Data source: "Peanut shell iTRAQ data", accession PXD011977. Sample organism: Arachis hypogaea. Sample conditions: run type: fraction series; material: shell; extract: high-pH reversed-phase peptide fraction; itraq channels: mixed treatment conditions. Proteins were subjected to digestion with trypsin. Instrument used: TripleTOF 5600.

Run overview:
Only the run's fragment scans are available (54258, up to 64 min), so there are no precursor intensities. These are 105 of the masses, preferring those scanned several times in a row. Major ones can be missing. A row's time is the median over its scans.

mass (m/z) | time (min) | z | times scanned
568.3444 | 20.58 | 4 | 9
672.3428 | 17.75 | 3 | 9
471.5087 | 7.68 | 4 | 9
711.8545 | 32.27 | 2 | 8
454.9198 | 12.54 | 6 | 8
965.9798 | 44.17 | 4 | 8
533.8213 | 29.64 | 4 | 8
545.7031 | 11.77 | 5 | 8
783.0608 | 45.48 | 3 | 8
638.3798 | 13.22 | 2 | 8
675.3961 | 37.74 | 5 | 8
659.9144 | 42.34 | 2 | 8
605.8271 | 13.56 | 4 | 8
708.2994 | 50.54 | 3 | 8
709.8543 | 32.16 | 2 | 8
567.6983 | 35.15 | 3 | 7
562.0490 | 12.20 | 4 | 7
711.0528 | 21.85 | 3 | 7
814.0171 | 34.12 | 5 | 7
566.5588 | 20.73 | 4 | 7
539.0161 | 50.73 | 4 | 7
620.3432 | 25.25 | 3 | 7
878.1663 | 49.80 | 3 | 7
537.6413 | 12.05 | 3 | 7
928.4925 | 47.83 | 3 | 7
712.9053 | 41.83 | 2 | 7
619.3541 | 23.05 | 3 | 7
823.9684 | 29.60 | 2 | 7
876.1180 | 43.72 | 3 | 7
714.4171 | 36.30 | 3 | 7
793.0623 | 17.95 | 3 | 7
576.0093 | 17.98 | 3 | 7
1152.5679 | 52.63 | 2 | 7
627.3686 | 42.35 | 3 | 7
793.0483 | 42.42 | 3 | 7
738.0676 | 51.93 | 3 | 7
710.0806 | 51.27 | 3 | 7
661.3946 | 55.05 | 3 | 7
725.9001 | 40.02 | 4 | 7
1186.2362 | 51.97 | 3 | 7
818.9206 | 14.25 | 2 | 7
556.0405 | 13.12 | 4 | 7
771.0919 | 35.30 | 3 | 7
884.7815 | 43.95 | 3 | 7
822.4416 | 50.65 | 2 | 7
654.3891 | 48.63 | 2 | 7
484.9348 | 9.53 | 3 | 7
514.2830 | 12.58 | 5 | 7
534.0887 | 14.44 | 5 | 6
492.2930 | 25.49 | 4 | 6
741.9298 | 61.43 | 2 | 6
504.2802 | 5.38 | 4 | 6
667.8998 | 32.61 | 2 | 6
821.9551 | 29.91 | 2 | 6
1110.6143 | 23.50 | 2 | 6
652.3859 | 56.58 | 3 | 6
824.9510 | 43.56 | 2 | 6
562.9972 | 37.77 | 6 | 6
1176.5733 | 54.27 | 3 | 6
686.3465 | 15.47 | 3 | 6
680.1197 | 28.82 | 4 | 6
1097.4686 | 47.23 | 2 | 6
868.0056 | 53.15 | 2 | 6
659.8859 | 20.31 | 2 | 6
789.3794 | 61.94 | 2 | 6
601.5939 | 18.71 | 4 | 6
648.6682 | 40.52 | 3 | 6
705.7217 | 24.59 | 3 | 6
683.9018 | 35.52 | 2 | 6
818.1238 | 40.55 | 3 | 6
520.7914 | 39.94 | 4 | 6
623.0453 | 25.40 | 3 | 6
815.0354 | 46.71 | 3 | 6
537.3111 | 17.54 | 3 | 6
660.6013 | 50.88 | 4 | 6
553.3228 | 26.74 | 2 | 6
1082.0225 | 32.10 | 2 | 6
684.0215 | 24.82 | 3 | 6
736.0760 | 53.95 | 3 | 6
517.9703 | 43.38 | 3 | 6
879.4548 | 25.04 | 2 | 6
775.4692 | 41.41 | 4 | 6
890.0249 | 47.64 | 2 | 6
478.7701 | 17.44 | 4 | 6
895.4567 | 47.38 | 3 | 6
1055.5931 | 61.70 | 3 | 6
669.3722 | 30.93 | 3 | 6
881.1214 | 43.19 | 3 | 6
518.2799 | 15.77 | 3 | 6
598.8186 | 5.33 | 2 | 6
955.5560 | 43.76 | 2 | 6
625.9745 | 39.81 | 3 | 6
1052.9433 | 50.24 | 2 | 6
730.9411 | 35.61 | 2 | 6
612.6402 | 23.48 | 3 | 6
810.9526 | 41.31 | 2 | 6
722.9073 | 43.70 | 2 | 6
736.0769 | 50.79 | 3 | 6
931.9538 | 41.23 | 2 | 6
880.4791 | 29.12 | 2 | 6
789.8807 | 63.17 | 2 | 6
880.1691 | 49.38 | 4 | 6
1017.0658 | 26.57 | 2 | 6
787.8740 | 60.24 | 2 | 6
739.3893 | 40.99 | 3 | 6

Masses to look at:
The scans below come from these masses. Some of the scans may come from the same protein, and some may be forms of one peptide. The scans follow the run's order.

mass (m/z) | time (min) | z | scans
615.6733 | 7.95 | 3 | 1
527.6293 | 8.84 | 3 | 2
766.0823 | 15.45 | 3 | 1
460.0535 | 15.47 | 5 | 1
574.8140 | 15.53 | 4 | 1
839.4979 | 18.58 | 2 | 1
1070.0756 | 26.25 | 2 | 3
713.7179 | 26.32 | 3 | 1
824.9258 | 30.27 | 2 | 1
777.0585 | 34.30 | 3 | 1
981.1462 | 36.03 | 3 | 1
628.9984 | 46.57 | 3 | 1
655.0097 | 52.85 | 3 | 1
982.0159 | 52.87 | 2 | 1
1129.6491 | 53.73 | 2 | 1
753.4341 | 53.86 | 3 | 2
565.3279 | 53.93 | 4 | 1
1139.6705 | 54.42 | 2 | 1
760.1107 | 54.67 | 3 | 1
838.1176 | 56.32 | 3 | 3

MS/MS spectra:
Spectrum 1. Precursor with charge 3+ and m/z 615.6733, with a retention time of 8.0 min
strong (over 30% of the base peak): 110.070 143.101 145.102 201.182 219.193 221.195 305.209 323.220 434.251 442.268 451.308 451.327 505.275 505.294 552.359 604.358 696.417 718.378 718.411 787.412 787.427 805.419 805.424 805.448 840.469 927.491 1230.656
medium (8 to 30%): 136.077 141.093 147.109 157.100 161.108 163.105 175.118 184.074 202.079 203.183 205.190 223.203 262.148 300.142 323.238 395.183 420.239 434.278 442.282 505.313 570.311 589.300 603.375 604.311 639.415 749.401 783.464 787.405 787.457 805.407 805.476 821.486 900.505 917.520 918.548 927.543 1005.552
Assigned peaks: b3 (604.358), cleaved tag (305.209), b2 (505.294), b5-H2O (787.427), y6 (840.469), b5 (805.424), b4 (718.411), y2 (552.359), y1 (451.327), b1 (434.251), y4 (696.417), y7 (927.491), b6-H2O (900.505), b7 (1005.552), y5 (783.464)
Best candidate: (itraq8)-EAVNSLSGSGSTK(itraq8) [very strong]

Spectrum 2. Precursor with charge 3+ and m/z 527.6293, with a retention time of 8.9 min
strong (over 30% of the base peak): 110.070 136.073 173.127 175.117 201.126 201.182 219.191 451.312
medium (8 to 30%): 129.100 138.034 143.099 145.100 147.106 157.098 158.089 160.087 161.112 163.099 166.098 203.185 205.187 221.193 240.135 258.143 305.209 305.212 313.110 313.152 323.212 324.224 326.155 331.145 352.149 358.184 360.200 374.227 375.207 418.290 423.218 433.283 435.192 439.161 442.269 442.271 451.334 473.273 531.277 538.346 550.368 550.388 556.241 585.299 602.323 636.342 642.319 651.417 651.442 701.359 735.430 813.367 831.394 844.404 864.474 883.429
Assigned peaks: no ion series assigned
Best candidate: no reliable match

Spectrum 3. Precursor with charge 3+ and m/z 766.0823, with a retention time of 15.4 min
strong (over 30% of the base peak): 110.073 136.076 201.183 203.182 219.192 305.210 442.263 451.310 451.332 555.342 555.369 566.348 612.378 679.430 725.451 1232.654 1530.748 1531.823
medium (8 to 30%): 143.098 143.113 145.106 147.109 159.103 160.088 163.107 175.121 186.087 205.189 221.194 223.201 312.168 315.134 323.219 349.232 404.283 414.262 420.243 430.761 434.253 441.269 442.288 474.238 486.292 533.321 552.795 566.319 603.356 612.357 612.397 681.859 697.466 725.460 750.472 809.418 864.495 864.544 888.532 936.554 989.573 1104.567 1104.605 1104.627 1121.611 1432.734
Assigned peaks: b1 (442.263), y2 (566.348), y1 (451.310), b3 (612.378), immonium Y (136.076), y3 (679.430), b8 (1232.654), immonium H (110.073), b4 (725.460), b7^2 (552.795), a4 (697.466), b10 (1432.734), y4 (750.472), b6-H2O^2 (486.292), b5 (888.532), y5 (864.495), b6 (989.573), b7 (1104.605), b12^2 (809.418)
Best candidate: (itraq8)-HLGIYTDQEANAIDK(itraq8) [very strong]

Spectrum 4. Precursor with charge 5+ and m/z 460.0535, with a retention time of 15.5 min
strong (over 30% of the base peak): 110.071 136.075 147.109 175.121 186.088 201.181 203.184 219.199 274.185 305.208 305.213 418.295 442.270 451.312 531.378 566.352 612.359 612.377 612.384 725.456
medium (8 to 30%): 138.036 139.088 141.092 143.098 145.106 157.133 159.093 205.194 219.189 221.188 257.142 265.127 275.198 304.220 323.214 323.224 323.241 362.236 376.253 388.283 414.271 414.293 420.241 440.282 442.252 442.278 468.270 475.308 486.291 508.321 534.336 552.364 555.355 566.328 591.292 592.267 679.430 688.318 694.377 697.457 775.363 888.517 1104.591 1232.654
The same neutral mass as scan 3, in a different charge state and at about the same time. The peaks in common include scan 3's b3, b4, b5, b7, b8, y1, y2 and y3.
Assigned peaks: immonium H (110.071), immonium Y (136.075), y1 (451.312), cleaved tag (305.213), b1 (442.270), b3 (612.377), b4 (725.456), y2 (566.352), b7 (1104.591), b2 (555.355), b5 (888.517), b8 (1232.654), y6^2 (468.270), y3 (679.430), a1 (414.271), b6-H2O^2 (486.291)
Best candidate: (itraq8)-HLGIYTDQEANAIDK(itraq8) [very strong]

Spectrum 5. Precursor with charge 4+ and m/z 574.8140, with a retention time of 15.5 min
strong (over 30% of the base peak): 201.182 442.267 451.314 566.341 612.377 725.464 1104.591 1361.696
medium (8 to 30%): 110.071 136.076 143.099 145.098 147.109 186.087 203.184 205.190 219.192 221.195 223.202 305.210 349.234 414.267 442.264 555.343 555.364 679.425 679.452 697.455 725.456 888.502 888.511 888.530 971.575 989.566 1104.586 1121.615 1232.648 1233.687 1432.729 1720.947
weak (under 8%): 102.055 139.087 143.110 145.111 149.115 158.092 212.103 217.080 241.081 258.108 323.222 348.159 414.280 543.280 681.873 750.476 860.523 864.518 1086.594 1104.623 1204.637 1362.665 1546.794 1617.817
The same neutral mass as scan 3, at another charge and at about the same time. The peaks in common include scan 3's b6, b7, b8, b10, y1, y2, y3 and y4.
Assigned peaks: y2 (566.341), b3 (612.377), b1 (442.267), y1 (451.314), b7 (1104.591), b9 (1361.696), b4 (725.464), b8 (1232.648), immonium Y (136.076), y3 (679.425), immonium H (110.071), cleaved tag (305.210), b6-H2O (971.575), b2 (555.364), b10 (1432.729), internal AN (186.087), b6 (989.566), b5 (888.530), a5 (860.523), immonium E (102.055), b7-H2O (1086.594), b11 (1546.794), y5 (864.518), a1 (414.280), b12 (1617.817), y4 (750.476), internal AN-CO (158.092), internal QE (258.108), internal TD (217.080)
Best candidate: (itraq8)-HLGIYTDQEANAIDK(itraq8) [very strong]

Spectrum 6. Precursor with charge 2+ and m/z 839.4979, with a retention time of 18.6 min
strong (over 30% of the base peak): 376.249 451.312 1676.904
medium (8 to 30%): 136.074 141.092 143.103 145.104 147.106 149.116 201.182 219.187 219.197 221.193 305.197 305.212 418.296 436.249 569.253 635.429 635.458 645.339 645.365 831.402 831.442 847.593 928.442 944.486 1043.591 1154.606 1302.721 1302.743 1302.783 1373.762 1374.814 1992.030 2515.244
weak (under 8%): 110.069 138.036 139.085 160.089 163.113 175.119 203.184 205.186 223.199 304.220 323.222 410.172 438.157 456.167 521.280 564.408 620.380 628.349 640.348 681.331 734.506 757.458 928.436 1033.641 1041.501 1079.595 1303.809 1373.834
Assigned peaks: b1 (376.249), y1 (451.312), y10 (1302.743), y5 (847.593), b4 (645.339), y3 (635.429), b6 (831.402), b7 (944.486), internal PGDADI (569.253), y2 (564.408), y4 (734.506), internal PGDAD (456.167), y7 (1033.641)
Best candidate: (itraq8)-APGDADIVALK(itraq8) [very strong]

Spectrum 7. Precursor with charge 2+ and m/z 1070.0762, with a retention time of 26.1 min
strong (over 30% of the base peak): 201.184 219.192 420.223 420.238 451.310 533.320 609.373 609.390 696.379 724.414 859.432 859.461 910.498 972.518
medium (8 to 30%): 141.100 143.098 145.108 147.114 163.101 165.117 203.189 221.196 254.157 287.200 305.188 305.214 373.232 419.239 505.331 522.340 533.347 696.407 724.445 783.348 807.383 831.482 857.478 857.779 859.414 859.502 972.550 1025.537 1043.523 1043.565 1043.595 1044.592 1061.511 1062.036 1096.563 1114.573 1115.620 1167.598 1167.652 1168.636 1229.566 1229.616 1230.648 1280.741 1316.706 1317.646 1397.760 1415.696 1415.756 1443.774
Assigned peaks: b1 (420.238), y3 (609.390), b4 (859.461), y4 (724.414), b2 (533.320), y1 (451.310), b3 (696.379), y6 (910.498), b5 (972.550), y9 (1167.598), y11 (1443.774), y7 (1025.537), a2 (505.331), b10 (1415.756), b8 (1229.616), b6 (1043.565), y8 (1096.563)
Best candidate: (itraq8)-DIYYIAADSVN(deam)SAK(itraq8) [very strong]

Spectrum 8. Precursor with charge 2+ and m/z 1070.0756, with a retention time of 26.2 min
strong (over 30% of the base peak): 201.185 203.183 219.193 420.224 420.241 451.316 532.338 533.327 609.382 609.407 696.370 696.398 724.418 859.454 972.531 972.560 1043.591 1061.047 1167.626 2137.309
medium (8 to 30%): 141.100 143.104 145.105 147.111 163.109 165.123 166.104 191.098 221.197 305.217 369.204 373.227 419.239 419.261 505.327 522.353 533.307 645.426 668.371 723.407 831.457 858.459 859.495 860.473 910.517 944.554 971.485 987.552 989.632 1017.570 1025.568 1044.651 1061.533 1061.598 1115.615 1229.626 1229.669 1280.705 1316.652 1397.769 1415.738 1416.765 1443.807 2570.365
The same precursor as scan 7 and at about the same time. Shared peaks include scan 7's b4, b5, b8, b10, y1, y3, y4 and y6.
Assigned peaks: b1 (420.241), y4 (724.418), y3 (609.382), b4 (859.454), b3 (696.398), y1 (451.316), b5 (972.531), b6 (1043.591), b2 (533.327), y9 (1167.626), y6 (910.517), y2 (522.353), b8 (1229.626), a4 (831.457), b9 (1316.652), y10 (1280.705), b6-H2O (1025.568), a2 (505.327), b10 (1415.738), y13^2 (860.473)
Best candidate: (itraq8)-DIYYIAADSVN(deam)SAK(itraq8) [very strong]

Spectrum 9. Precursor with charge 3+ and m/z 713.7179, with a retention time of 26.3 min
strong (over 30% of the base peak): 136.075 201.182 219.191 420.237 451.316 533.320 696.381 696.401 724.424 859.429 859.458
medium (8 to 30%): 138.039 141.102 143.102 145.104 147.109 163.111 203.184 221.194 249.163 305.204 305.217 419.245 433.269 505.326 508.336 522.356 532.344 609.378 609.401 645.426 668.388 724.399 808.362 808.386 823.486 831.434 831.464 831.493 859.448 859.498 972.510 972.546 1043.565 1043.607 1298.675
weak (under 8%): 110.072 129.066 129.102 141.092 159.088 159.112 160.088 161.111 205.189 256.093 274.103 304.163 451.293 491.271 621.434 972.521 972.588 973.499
The same neutral mass as scan 8, in a different charge state and at about the same time. The peaks in common include scan 8's b1, b2, b4, b5, y1, y2, y3 and y4.
Assigned peaks: b1 (420.237), immonium Y (136.075), b3 (696.381), b2 (533.320), y1 (451.316), y4 (724.424), y3 (609.378), y2 (522.356), b5 (972.546), b6 (1043.565), a3 (668.388), b9-H2O (1298.675), y5 (823.486), a2 (505.326), b4 (859.448), internal ADS (274.103), internal ADS-H2O (256.093)
Best candidate: (itraq8)-DIYYIAADSVN(deam)SAK(itraq8) [very strong]

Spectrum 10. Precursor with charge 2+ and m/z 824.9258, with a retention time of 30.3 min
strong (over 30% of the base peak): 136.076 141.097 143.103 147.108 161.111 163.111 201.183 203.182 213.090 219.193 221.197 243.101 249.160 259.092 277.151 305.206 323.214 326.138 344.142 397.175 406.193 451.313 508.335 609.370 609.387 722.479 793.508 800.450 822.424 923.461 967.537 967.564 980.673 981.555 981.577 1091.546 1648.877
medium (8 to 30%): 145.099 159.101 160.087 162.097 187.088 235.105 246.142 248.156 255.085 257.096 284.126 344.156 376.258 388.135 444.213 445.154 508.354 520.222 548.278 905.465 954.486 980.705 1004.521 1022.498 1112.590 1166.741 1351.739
Assigned peaks: y1 (451.313), immonium Y (136.076), y5 (793.508), y3 (609.387), y7 (981.577), y4 (722.479), b3 (406.193), a2 (249.160), y2 (508.335), b2 (277.151), y8 (1112.590)
Best candidate: IYEMMGMALTGK(itraq8) [very strong]

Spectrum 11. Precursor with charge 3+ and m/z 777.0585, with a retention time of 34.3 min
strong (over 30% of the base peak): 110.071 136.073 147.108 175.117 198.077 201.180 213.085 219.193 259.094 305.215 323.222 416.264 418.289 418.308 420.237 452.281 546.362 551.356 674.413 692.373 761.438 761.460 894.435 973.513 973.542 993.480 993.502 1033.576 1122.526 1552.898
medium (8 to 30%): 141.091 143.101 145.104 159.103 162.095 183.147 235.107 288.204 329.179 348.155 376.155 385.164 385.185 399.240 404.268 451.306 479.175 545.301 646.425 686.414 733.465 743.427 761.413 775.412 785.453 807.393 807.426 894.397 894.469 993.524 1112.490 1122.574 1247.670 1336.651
Assigned peaks: y8 (894.435), y1 (175.117), immonium Y (136.073), b1 (418.289), b2 (546.362), y6 (692.373), b6 (973.513), y4 (416.264), y9 (993.502), b4 (761.438), b3 (674.413), y10 (1122.526), b4-H2O (743.427), internal FEA (348.155), y5 (545.301), y2 (288.204), y7 (807.393), b9 (1336.651), a3 (646.425), y4-NH3 (399.240), internal DYAE (479.175)
Best candidate: (itraq8)-IQQSPDYAEVSDFEAGLR [very strong]

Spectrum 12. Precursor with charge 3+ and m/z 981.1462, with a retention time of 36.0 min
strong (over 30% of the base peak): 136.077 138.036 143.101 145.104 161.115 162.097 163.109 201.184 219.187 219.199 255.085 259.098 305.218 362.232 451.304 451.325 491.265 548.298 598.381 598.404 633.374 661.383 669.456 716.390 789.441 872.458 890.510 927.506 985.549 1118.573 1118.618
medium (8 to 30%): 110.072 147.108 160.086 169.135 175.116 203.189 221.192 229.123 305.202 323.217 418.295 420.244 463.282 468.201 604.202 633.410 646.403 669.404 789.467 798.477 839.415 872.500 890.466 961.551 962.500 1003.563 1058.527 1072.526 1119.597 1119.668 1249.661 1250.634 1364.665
Assigned peaks: b5 (789.441), y1 (451.325), b4 (661.383), b3 (548.298), y5 (927.506), immonium Y (136.077), y2 (598.381), b1 (362.232), b7-H2O (985.549), b8 (1118.618), b7 (1003.563), y4 (798.477), b9 (1249.661), a2 (463.282)
Best candidate: (itraq8)-GEGLQTIDMNQDNYMEEAFK(itraq8) [very strong]

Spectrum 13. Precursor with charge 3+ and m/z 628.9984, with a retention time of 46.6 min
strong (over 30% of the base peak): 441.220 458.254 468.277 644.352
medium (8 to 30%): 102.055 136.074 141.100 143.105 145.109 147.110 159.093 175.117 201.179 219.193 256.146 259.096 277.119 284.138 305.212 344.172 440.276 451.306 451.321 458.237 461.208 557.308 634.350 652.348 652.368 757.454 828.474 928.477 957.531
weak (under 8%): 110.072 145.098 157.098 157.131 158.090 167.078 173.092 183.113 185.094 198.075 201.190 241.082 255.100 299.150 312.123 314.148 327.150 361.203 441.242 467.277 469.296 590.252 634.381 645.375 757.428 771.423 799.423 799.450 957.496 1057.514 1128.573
Assigned peaks: b1 (468.277), y5 (644.352), y3-NH3 (441.220), y3 (458.254), y1 (175.117), a1 (440.276), cleaved tag (305.212), immonium W (159.093), b3-H2O (634.350), internal PW (284.138), y2-NH3 (344.172), y7 (828.474), internal FE (277.119), immonium Y (136.074), y8 (957.531), b5 (928.477), internal PW-CO (256.146), b3 (652.368), immonium E (102.055), y6 (757.428), b4 (799.423), y2 (361.203), y1-NH3 (158.090), b7 (1128.573), internal PS-CO (157.098), internal PS (185.094), b6 (1057.514)
Best candidate: (itraq8)-YPSFEEALSVPWR [very strong]

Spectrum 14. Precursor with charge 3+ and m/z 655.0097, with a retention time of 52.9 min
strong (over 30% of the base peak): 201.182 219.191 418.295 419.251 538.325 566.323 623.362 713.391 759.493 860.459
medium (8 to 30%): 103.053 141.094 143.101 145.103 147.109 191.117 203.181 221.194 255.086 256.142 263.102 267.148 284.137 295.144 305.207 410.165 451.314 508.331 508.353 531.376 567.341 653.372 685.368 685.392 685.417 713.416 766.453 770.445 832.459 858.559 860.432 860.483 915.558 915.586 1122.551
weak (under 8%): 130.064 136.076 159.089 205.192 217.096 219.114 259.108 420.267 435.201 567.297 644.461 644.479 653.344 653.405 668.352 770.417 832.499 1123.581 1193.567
Assigned peaks: b2 (566.323), b1 (419.251), b3 (713.391), a2 (538.325), y3 (623.362), b4 (860.459), y1 (451.314), y2 (508.331), b6 (1122.551), a3 (685.392), a4 (832.459), y4 (770.445)
Best candidate: (itraq8)-NFFFFDAFDGK(itraq8) [very strong]
Looks chimeric with: (itraq8)-LLLDVGPWLSDK(itraq8), 3+, precursor 655.39. Ions: b2 (531.376), b3 (644.461), y3 (653.372), b4 (759.493), y4 (766.453), b5 (858.559)

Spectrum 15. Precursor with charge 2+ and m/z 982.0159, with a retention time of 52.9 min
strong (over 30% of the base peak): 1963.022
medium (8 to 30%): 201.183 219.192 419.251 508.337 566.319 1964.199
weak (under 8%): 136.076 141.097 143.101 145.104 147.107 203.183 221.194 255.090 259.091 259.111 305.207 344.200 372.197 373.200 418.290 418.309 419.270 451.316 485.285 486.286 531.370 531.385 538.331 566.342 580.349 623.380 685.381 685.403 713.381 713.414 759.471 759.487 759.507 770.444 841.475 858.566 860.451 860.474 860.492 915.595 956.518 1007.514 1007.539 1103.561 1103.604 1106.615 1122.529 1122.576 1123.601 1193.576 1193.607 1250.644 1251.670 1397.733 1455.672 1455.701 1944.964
Same neutral mass as scan 14, in a different charge state and at about the same time. Recurring here: that scan's b1, b2, b3, b4, b6, y1, y2 and y4.
Assigned peaks: parent (1963.022), y2 (508.337), b1 (419.251), b2 (566.319), y1 (451.316), y5 (841.475), b3 (713.381), b4 (860.451), a2 (538.331), b9 (1455.701), b6 (1122.576), b7 (1193.607), a3 (685.403), y8 (1250.644), y6 (956.518), y4 (770.444), b5 (1007.539), y7 (1103.561)
Best candidate: (itraq8)-NFFFFDAFDGK(itraq8) [very strong]

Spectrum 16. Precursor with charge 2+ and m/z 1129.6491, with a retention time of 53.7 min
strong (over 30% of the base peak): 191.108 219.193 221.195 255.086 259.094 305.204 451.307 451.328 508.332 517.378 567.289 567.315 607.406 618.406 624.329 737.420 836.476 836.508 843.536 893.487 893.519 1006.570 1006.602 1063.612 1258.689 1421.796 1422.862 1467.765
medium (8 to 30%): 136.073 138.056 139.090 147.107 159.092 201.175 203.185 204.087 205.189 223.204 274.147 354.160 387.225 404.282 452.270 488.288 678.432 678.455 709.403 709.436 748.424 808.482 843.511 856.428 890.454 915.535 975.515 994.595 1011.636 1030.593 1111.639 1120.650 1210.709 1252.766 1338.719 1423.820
Assigned peaks: y2 (508.332), b2 (567.315), b5 (836.476), b4 (737.420), y3 (607.406), b8 (1063.612), b7 (1006.602), b6 (893.519), b3 (624.329), b11 (1467.765), y4 (678.455), b10 (1338.719), parent-H2O^2 (1120.650), a5 (808.482)
Best candidate: (itraq8)-FDGLVGLGFQEIAVGK(itraq8) [very strong]

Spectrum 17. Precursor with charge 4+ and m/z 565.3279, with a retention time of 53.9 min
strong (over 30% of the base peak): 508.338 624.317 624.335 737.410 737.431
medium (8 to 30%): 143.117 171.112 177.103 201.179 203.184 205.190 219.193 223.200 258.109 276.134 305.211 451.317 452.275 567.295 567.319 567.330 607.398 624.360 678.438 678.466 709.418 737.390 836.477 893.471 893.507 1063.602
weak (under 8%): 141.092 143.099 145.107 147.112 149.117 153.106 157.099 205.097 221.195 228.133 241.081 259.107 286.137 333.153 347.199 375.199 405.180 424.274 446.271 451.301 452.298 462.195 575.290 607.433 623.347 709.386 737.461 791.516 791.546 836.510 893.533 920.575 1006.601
Same neutral mass as scan 16, at another charge and at about the same time. The peaks in common include scan 16's b3, b4, b5, b6, b7, b8, y2 and y3.
Assigned peaks: y2 (508.338), b4 (737.410), b3 (624.335), y3 (607.398), a4 (709.418), y4 (678.438), y1 (451.317), b6 (893.507), b1 (452.275), internal GF-CO (177.103), b5 (836.477), cleaved tag (305.211), b8 (1063.602), internal QE (258.109), internal FQ (276.134), b2 (567.319), internal GL-CO (143.117), internal GL (171.112), internal GF (205.097), b7 (1006.601), internal GFQ (333.153), y5 (791.516), internal GFQE (462.195), internal DGL (286.137), internal GLGF (375.199), internal GLG (228.133), y6 (920.575)
Best candidate: (itraq8)-FDGLVGLGFQEIAVGK(itraq8) [very strong]

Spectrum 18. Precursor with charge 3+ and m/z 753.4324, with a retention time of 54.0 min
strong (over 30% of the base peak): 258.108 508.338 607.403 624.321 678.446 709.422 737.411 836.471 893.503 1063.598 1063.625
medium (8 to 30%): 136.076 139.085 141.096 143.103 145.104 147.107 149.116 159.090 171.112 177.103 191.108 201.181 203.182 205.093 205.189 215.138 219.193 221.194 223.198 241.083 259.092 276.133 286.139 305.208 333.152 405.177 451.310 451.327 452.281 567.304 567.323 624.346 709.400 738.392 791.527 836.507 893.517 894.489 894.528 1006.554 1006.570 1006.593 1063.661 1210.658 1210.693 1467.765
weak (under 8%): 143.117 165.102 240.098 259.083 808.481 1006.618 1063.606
The same neutral mass as scan 17, in a different charge state and at about the same time. Shared peaks include scan 17's b6, b7, b8, y1, y2, y3, y4 and y5.
Assigned peaks: b4 (737.411), y2 (508.338), b6 (893.503), y4 (678.446), b5 (836.471), b3 (624.321), y3 (607.403), internal QE (258.108), b2 (567.304), b7 (1006.593), b1 (452.281), y1 (451.310), b11 (1467.765), b9 (1210.693), internal FQ (276.133), y5 (791.527), internal GL (171.112), internal FQE (405.177), internal DGL (286.139), internal QE-H2O (240.098), a5 (808.481), internal GL-CO (143.117), b8 (1063.606)
Best candidate: (itraq8)-FDGLVGLGFQEIAVGK(itraq8) [very strong]

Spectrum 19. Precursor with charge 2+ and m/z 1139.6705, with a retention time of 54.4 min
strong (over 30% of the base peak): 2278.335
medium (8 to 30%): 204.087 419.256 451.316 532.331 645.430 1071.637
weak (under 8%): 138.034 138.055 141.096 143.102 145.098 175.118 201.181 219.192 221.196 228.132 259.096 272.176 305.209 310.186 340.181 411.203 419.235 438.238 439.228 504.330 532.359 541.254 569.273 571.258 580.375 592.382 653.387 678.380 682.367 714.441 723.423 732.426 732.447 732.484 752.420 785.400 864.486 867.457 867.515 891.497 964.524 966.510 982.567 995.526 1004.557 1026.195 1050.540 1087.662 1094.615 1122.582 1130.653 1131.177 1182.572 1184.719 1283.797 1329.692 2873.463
Assigned peaks: parent (2278.335), b1 (419.256), b2 (532.331), b3 (645.430), y1 (451.316), b7 (1071.637), b4 (732.447), b4-H2O (714.441), b8 (1184.719), y6 (1094.615), b9 (1283.797), parent-H2O^2 (1130.653)
Best candidate: (itraq8)-NILSPLEIVQTWEK(itraq8) [very strong]

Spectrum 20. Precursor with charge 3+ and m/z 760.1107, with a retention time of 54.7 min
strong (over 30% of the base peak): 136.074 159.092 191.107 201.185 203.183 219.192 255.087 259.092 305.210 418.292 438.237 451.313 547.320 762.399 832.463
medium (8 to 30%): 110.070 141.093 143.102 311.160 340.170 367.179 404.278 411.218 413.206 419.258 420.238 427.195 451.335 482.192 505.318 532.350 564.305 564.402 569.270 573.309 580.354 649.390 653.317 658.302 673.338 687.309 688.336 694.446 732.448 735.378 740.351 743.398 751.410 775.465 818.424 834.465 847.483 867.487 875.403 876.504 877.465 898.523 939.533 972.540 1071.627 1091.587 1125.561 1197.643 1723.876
Same neutral mass as scan 19, in a different charge state and at about the same time. The peaks in common include that scan's b1, b4, b7 and y1.
Assigned peaks: y1 (451.313), cleaved tag (305.210), immonium W (159.092), b4 (732.448), b2 (532.350), y4 (867.487), b1 (419.258), y2 (580.354), b7 (1071.627)
Best candidate: (itraq8)-NILSPLEIVQTWEK(itraq8) [strong]

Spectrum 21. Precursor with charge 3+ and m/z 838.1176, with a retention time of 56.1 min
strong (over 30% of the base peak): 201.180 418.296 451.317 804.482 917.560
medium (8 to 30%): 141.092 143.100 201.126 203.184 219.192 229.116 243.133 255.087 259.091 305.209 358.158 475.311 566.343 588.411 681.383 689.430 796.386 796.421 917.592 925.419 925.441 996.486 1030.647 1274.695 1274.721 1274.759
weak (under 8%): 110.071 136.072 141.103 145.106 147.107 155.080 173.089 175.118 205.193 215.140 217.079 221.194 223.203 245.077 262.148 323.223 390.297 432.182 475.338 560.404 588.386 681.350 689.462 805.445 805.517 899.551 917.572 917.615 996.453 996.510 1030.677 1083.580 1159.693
Assigned peaks: b5 (804.482), b6 (917.560), y1 (451.317), b1 (418.296), b2 (475.311), y2 (566.343), b7 (1030.647), b9 (1274.721), internal LED (358.158), y6 (996.486), y5 (925.441), internal LE (243.133), y3 (681.383), b3 (588.411), y4 (796.386), internal ED (245.077), b4 (689.462), b8 (1159.693), a3 (560.404), b6-H2O (899.551), internal LT (215.140), a1 (390.297)
Best candidate: (itraq8)-LGLTDLLEDLEAEDDDK(itraq8) [strong]

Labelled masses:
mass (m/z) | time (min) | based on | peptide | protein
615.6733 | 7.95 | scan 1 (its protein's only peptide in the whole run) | (itraq8)-EAVNSLSGSGSTK(itraq8) | PH domain-containing protein (A0A445C3S4) (rests on one peptide)
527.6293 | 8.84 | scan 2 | unassigned | -
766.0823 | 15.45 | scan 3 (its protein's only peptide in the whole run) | (itraq8)-HLGIYTDQEANAIDK(itraq8) | Chalcone-flavonone isomerase family protein (A0A444XU33) (rests on one peptide)
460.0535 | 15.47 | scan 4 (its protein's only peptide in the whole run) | (itraq8)-HLGIYTDQEANAIDK(itraq8) | Chalcone-flavonone isomerase family protein (A0A444XU33) (rests on one peptide)
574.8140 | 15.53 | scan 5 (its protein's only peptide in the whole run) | (itraq8)-HLGIYTDQEANAIDK(itraq8) | Chalcone-flavonone isomerase family protein (A0A444XU33) (rests on one peptide)
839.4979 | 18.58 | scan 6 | (itraq8)-APGDADIVALK(itraq8) | Aspartic proteinase (A0A444ZCR5)
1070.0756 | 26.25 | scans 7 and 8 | (itraq8)-DIYYIAADSVN(deam)SAK(itraq8) | Uncharacterized protein (A0A444YFP3)
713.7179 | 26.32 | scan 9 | (itraq8)-DIYYIAADSVN(deam)SAK(itraq8) | Uncharacterized protein (A0A444YFP3)
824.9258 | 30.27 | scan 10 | IYEMMGMALTGK(itraq8) | Uncharacterized protein (A0A444YFP3)
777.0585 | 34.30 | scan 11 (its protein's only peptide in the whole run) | (itraq8)-IQQSPDYAEVSDFEAGLR | CBM20 domain-containing protein (A0A444YBB7) (rests on one peptide)
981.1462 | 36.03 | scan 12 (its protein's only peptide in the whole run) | (itraq8)-GEGLQTIDMNQDNYMEEAFK(itraq8) | 1,3-beta-glucan synthase (A0A445CF14) (rests on one peptide)
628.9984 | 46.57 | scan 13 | (itraq8)-YPSFEEALSVPWR | Ubiquitin-like 1-activating enzyme E1A (A0A444YJV0)
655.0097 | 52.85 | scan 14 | (itraq8)-NFFFFDAFDGK(itraq8) | Ubiquitin-like 1-activating enzyme E1A (A0A444YJV0)
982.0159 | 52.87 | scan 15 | (itraq8)-NFFFFDAFDGK(itraq8) | Ubiquitin-like 1-activating enzyme E1A (A0A444YJV0)
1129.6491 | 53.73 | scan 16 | (itraq8)-FDGLVGLGFQEIAVGK(itraq8) | Aspartic proteinase (A0A444ZCR5)
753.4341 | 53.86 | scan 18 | (itraq8)-FDGLVGLGFQEIAVGK(itraq8) | Aspartic proteinase (A0A444ZCR5)
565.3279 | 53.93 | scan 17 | (itraq8)-FDGLVGLGFQEIAVGK(itraq8) | Aspartic proteinase (A0A444ZCR5)
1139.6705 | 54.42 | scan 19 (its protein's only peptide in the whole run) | (itraq8)-NILSPLEIVQTWEK(itraq8) | (+)-lariciresinol reductase (A0A444WVN0) (rests on one peptide)
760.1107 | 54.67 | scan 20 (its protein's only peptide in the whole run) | (itraq8)-NILSPLEIVQTWEK(itraq8) | (+)-lariciresinol reductase (A0A444WVN0) (rests on one peptide)
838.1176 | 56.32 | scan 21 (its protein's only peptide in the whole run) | (itraq8)-LGLTDLLEDLEAEDDDK(itraq8) | Tyrosinase copper-binding domain-containing protein (A0A444WYK0) (rests on one peptide)

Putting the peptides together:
- Scans 6, 16, 17 and 18: 2 peptides of Aspartic proteinase (Ahy_B04g069480, A0A444ZCR5). These scans cover residues 80-90 and 201-216 of its 521 residues.
- Scans 7, 8, 9 and 10: 2 peptides of Uncharacterized protein (Ahy_B07g088881, A0A444YFP3). These scans cover residues 547-560 and 743-754 of its 789 residues.
- Scans 13, 14 and 15: 2 peptides of Ubiquitin-like 1-activating enzyme E1A (Ahy_B06g081048, A0A444YJV0). These scans cover residues 191-203 and 302-312 of its 323 residues.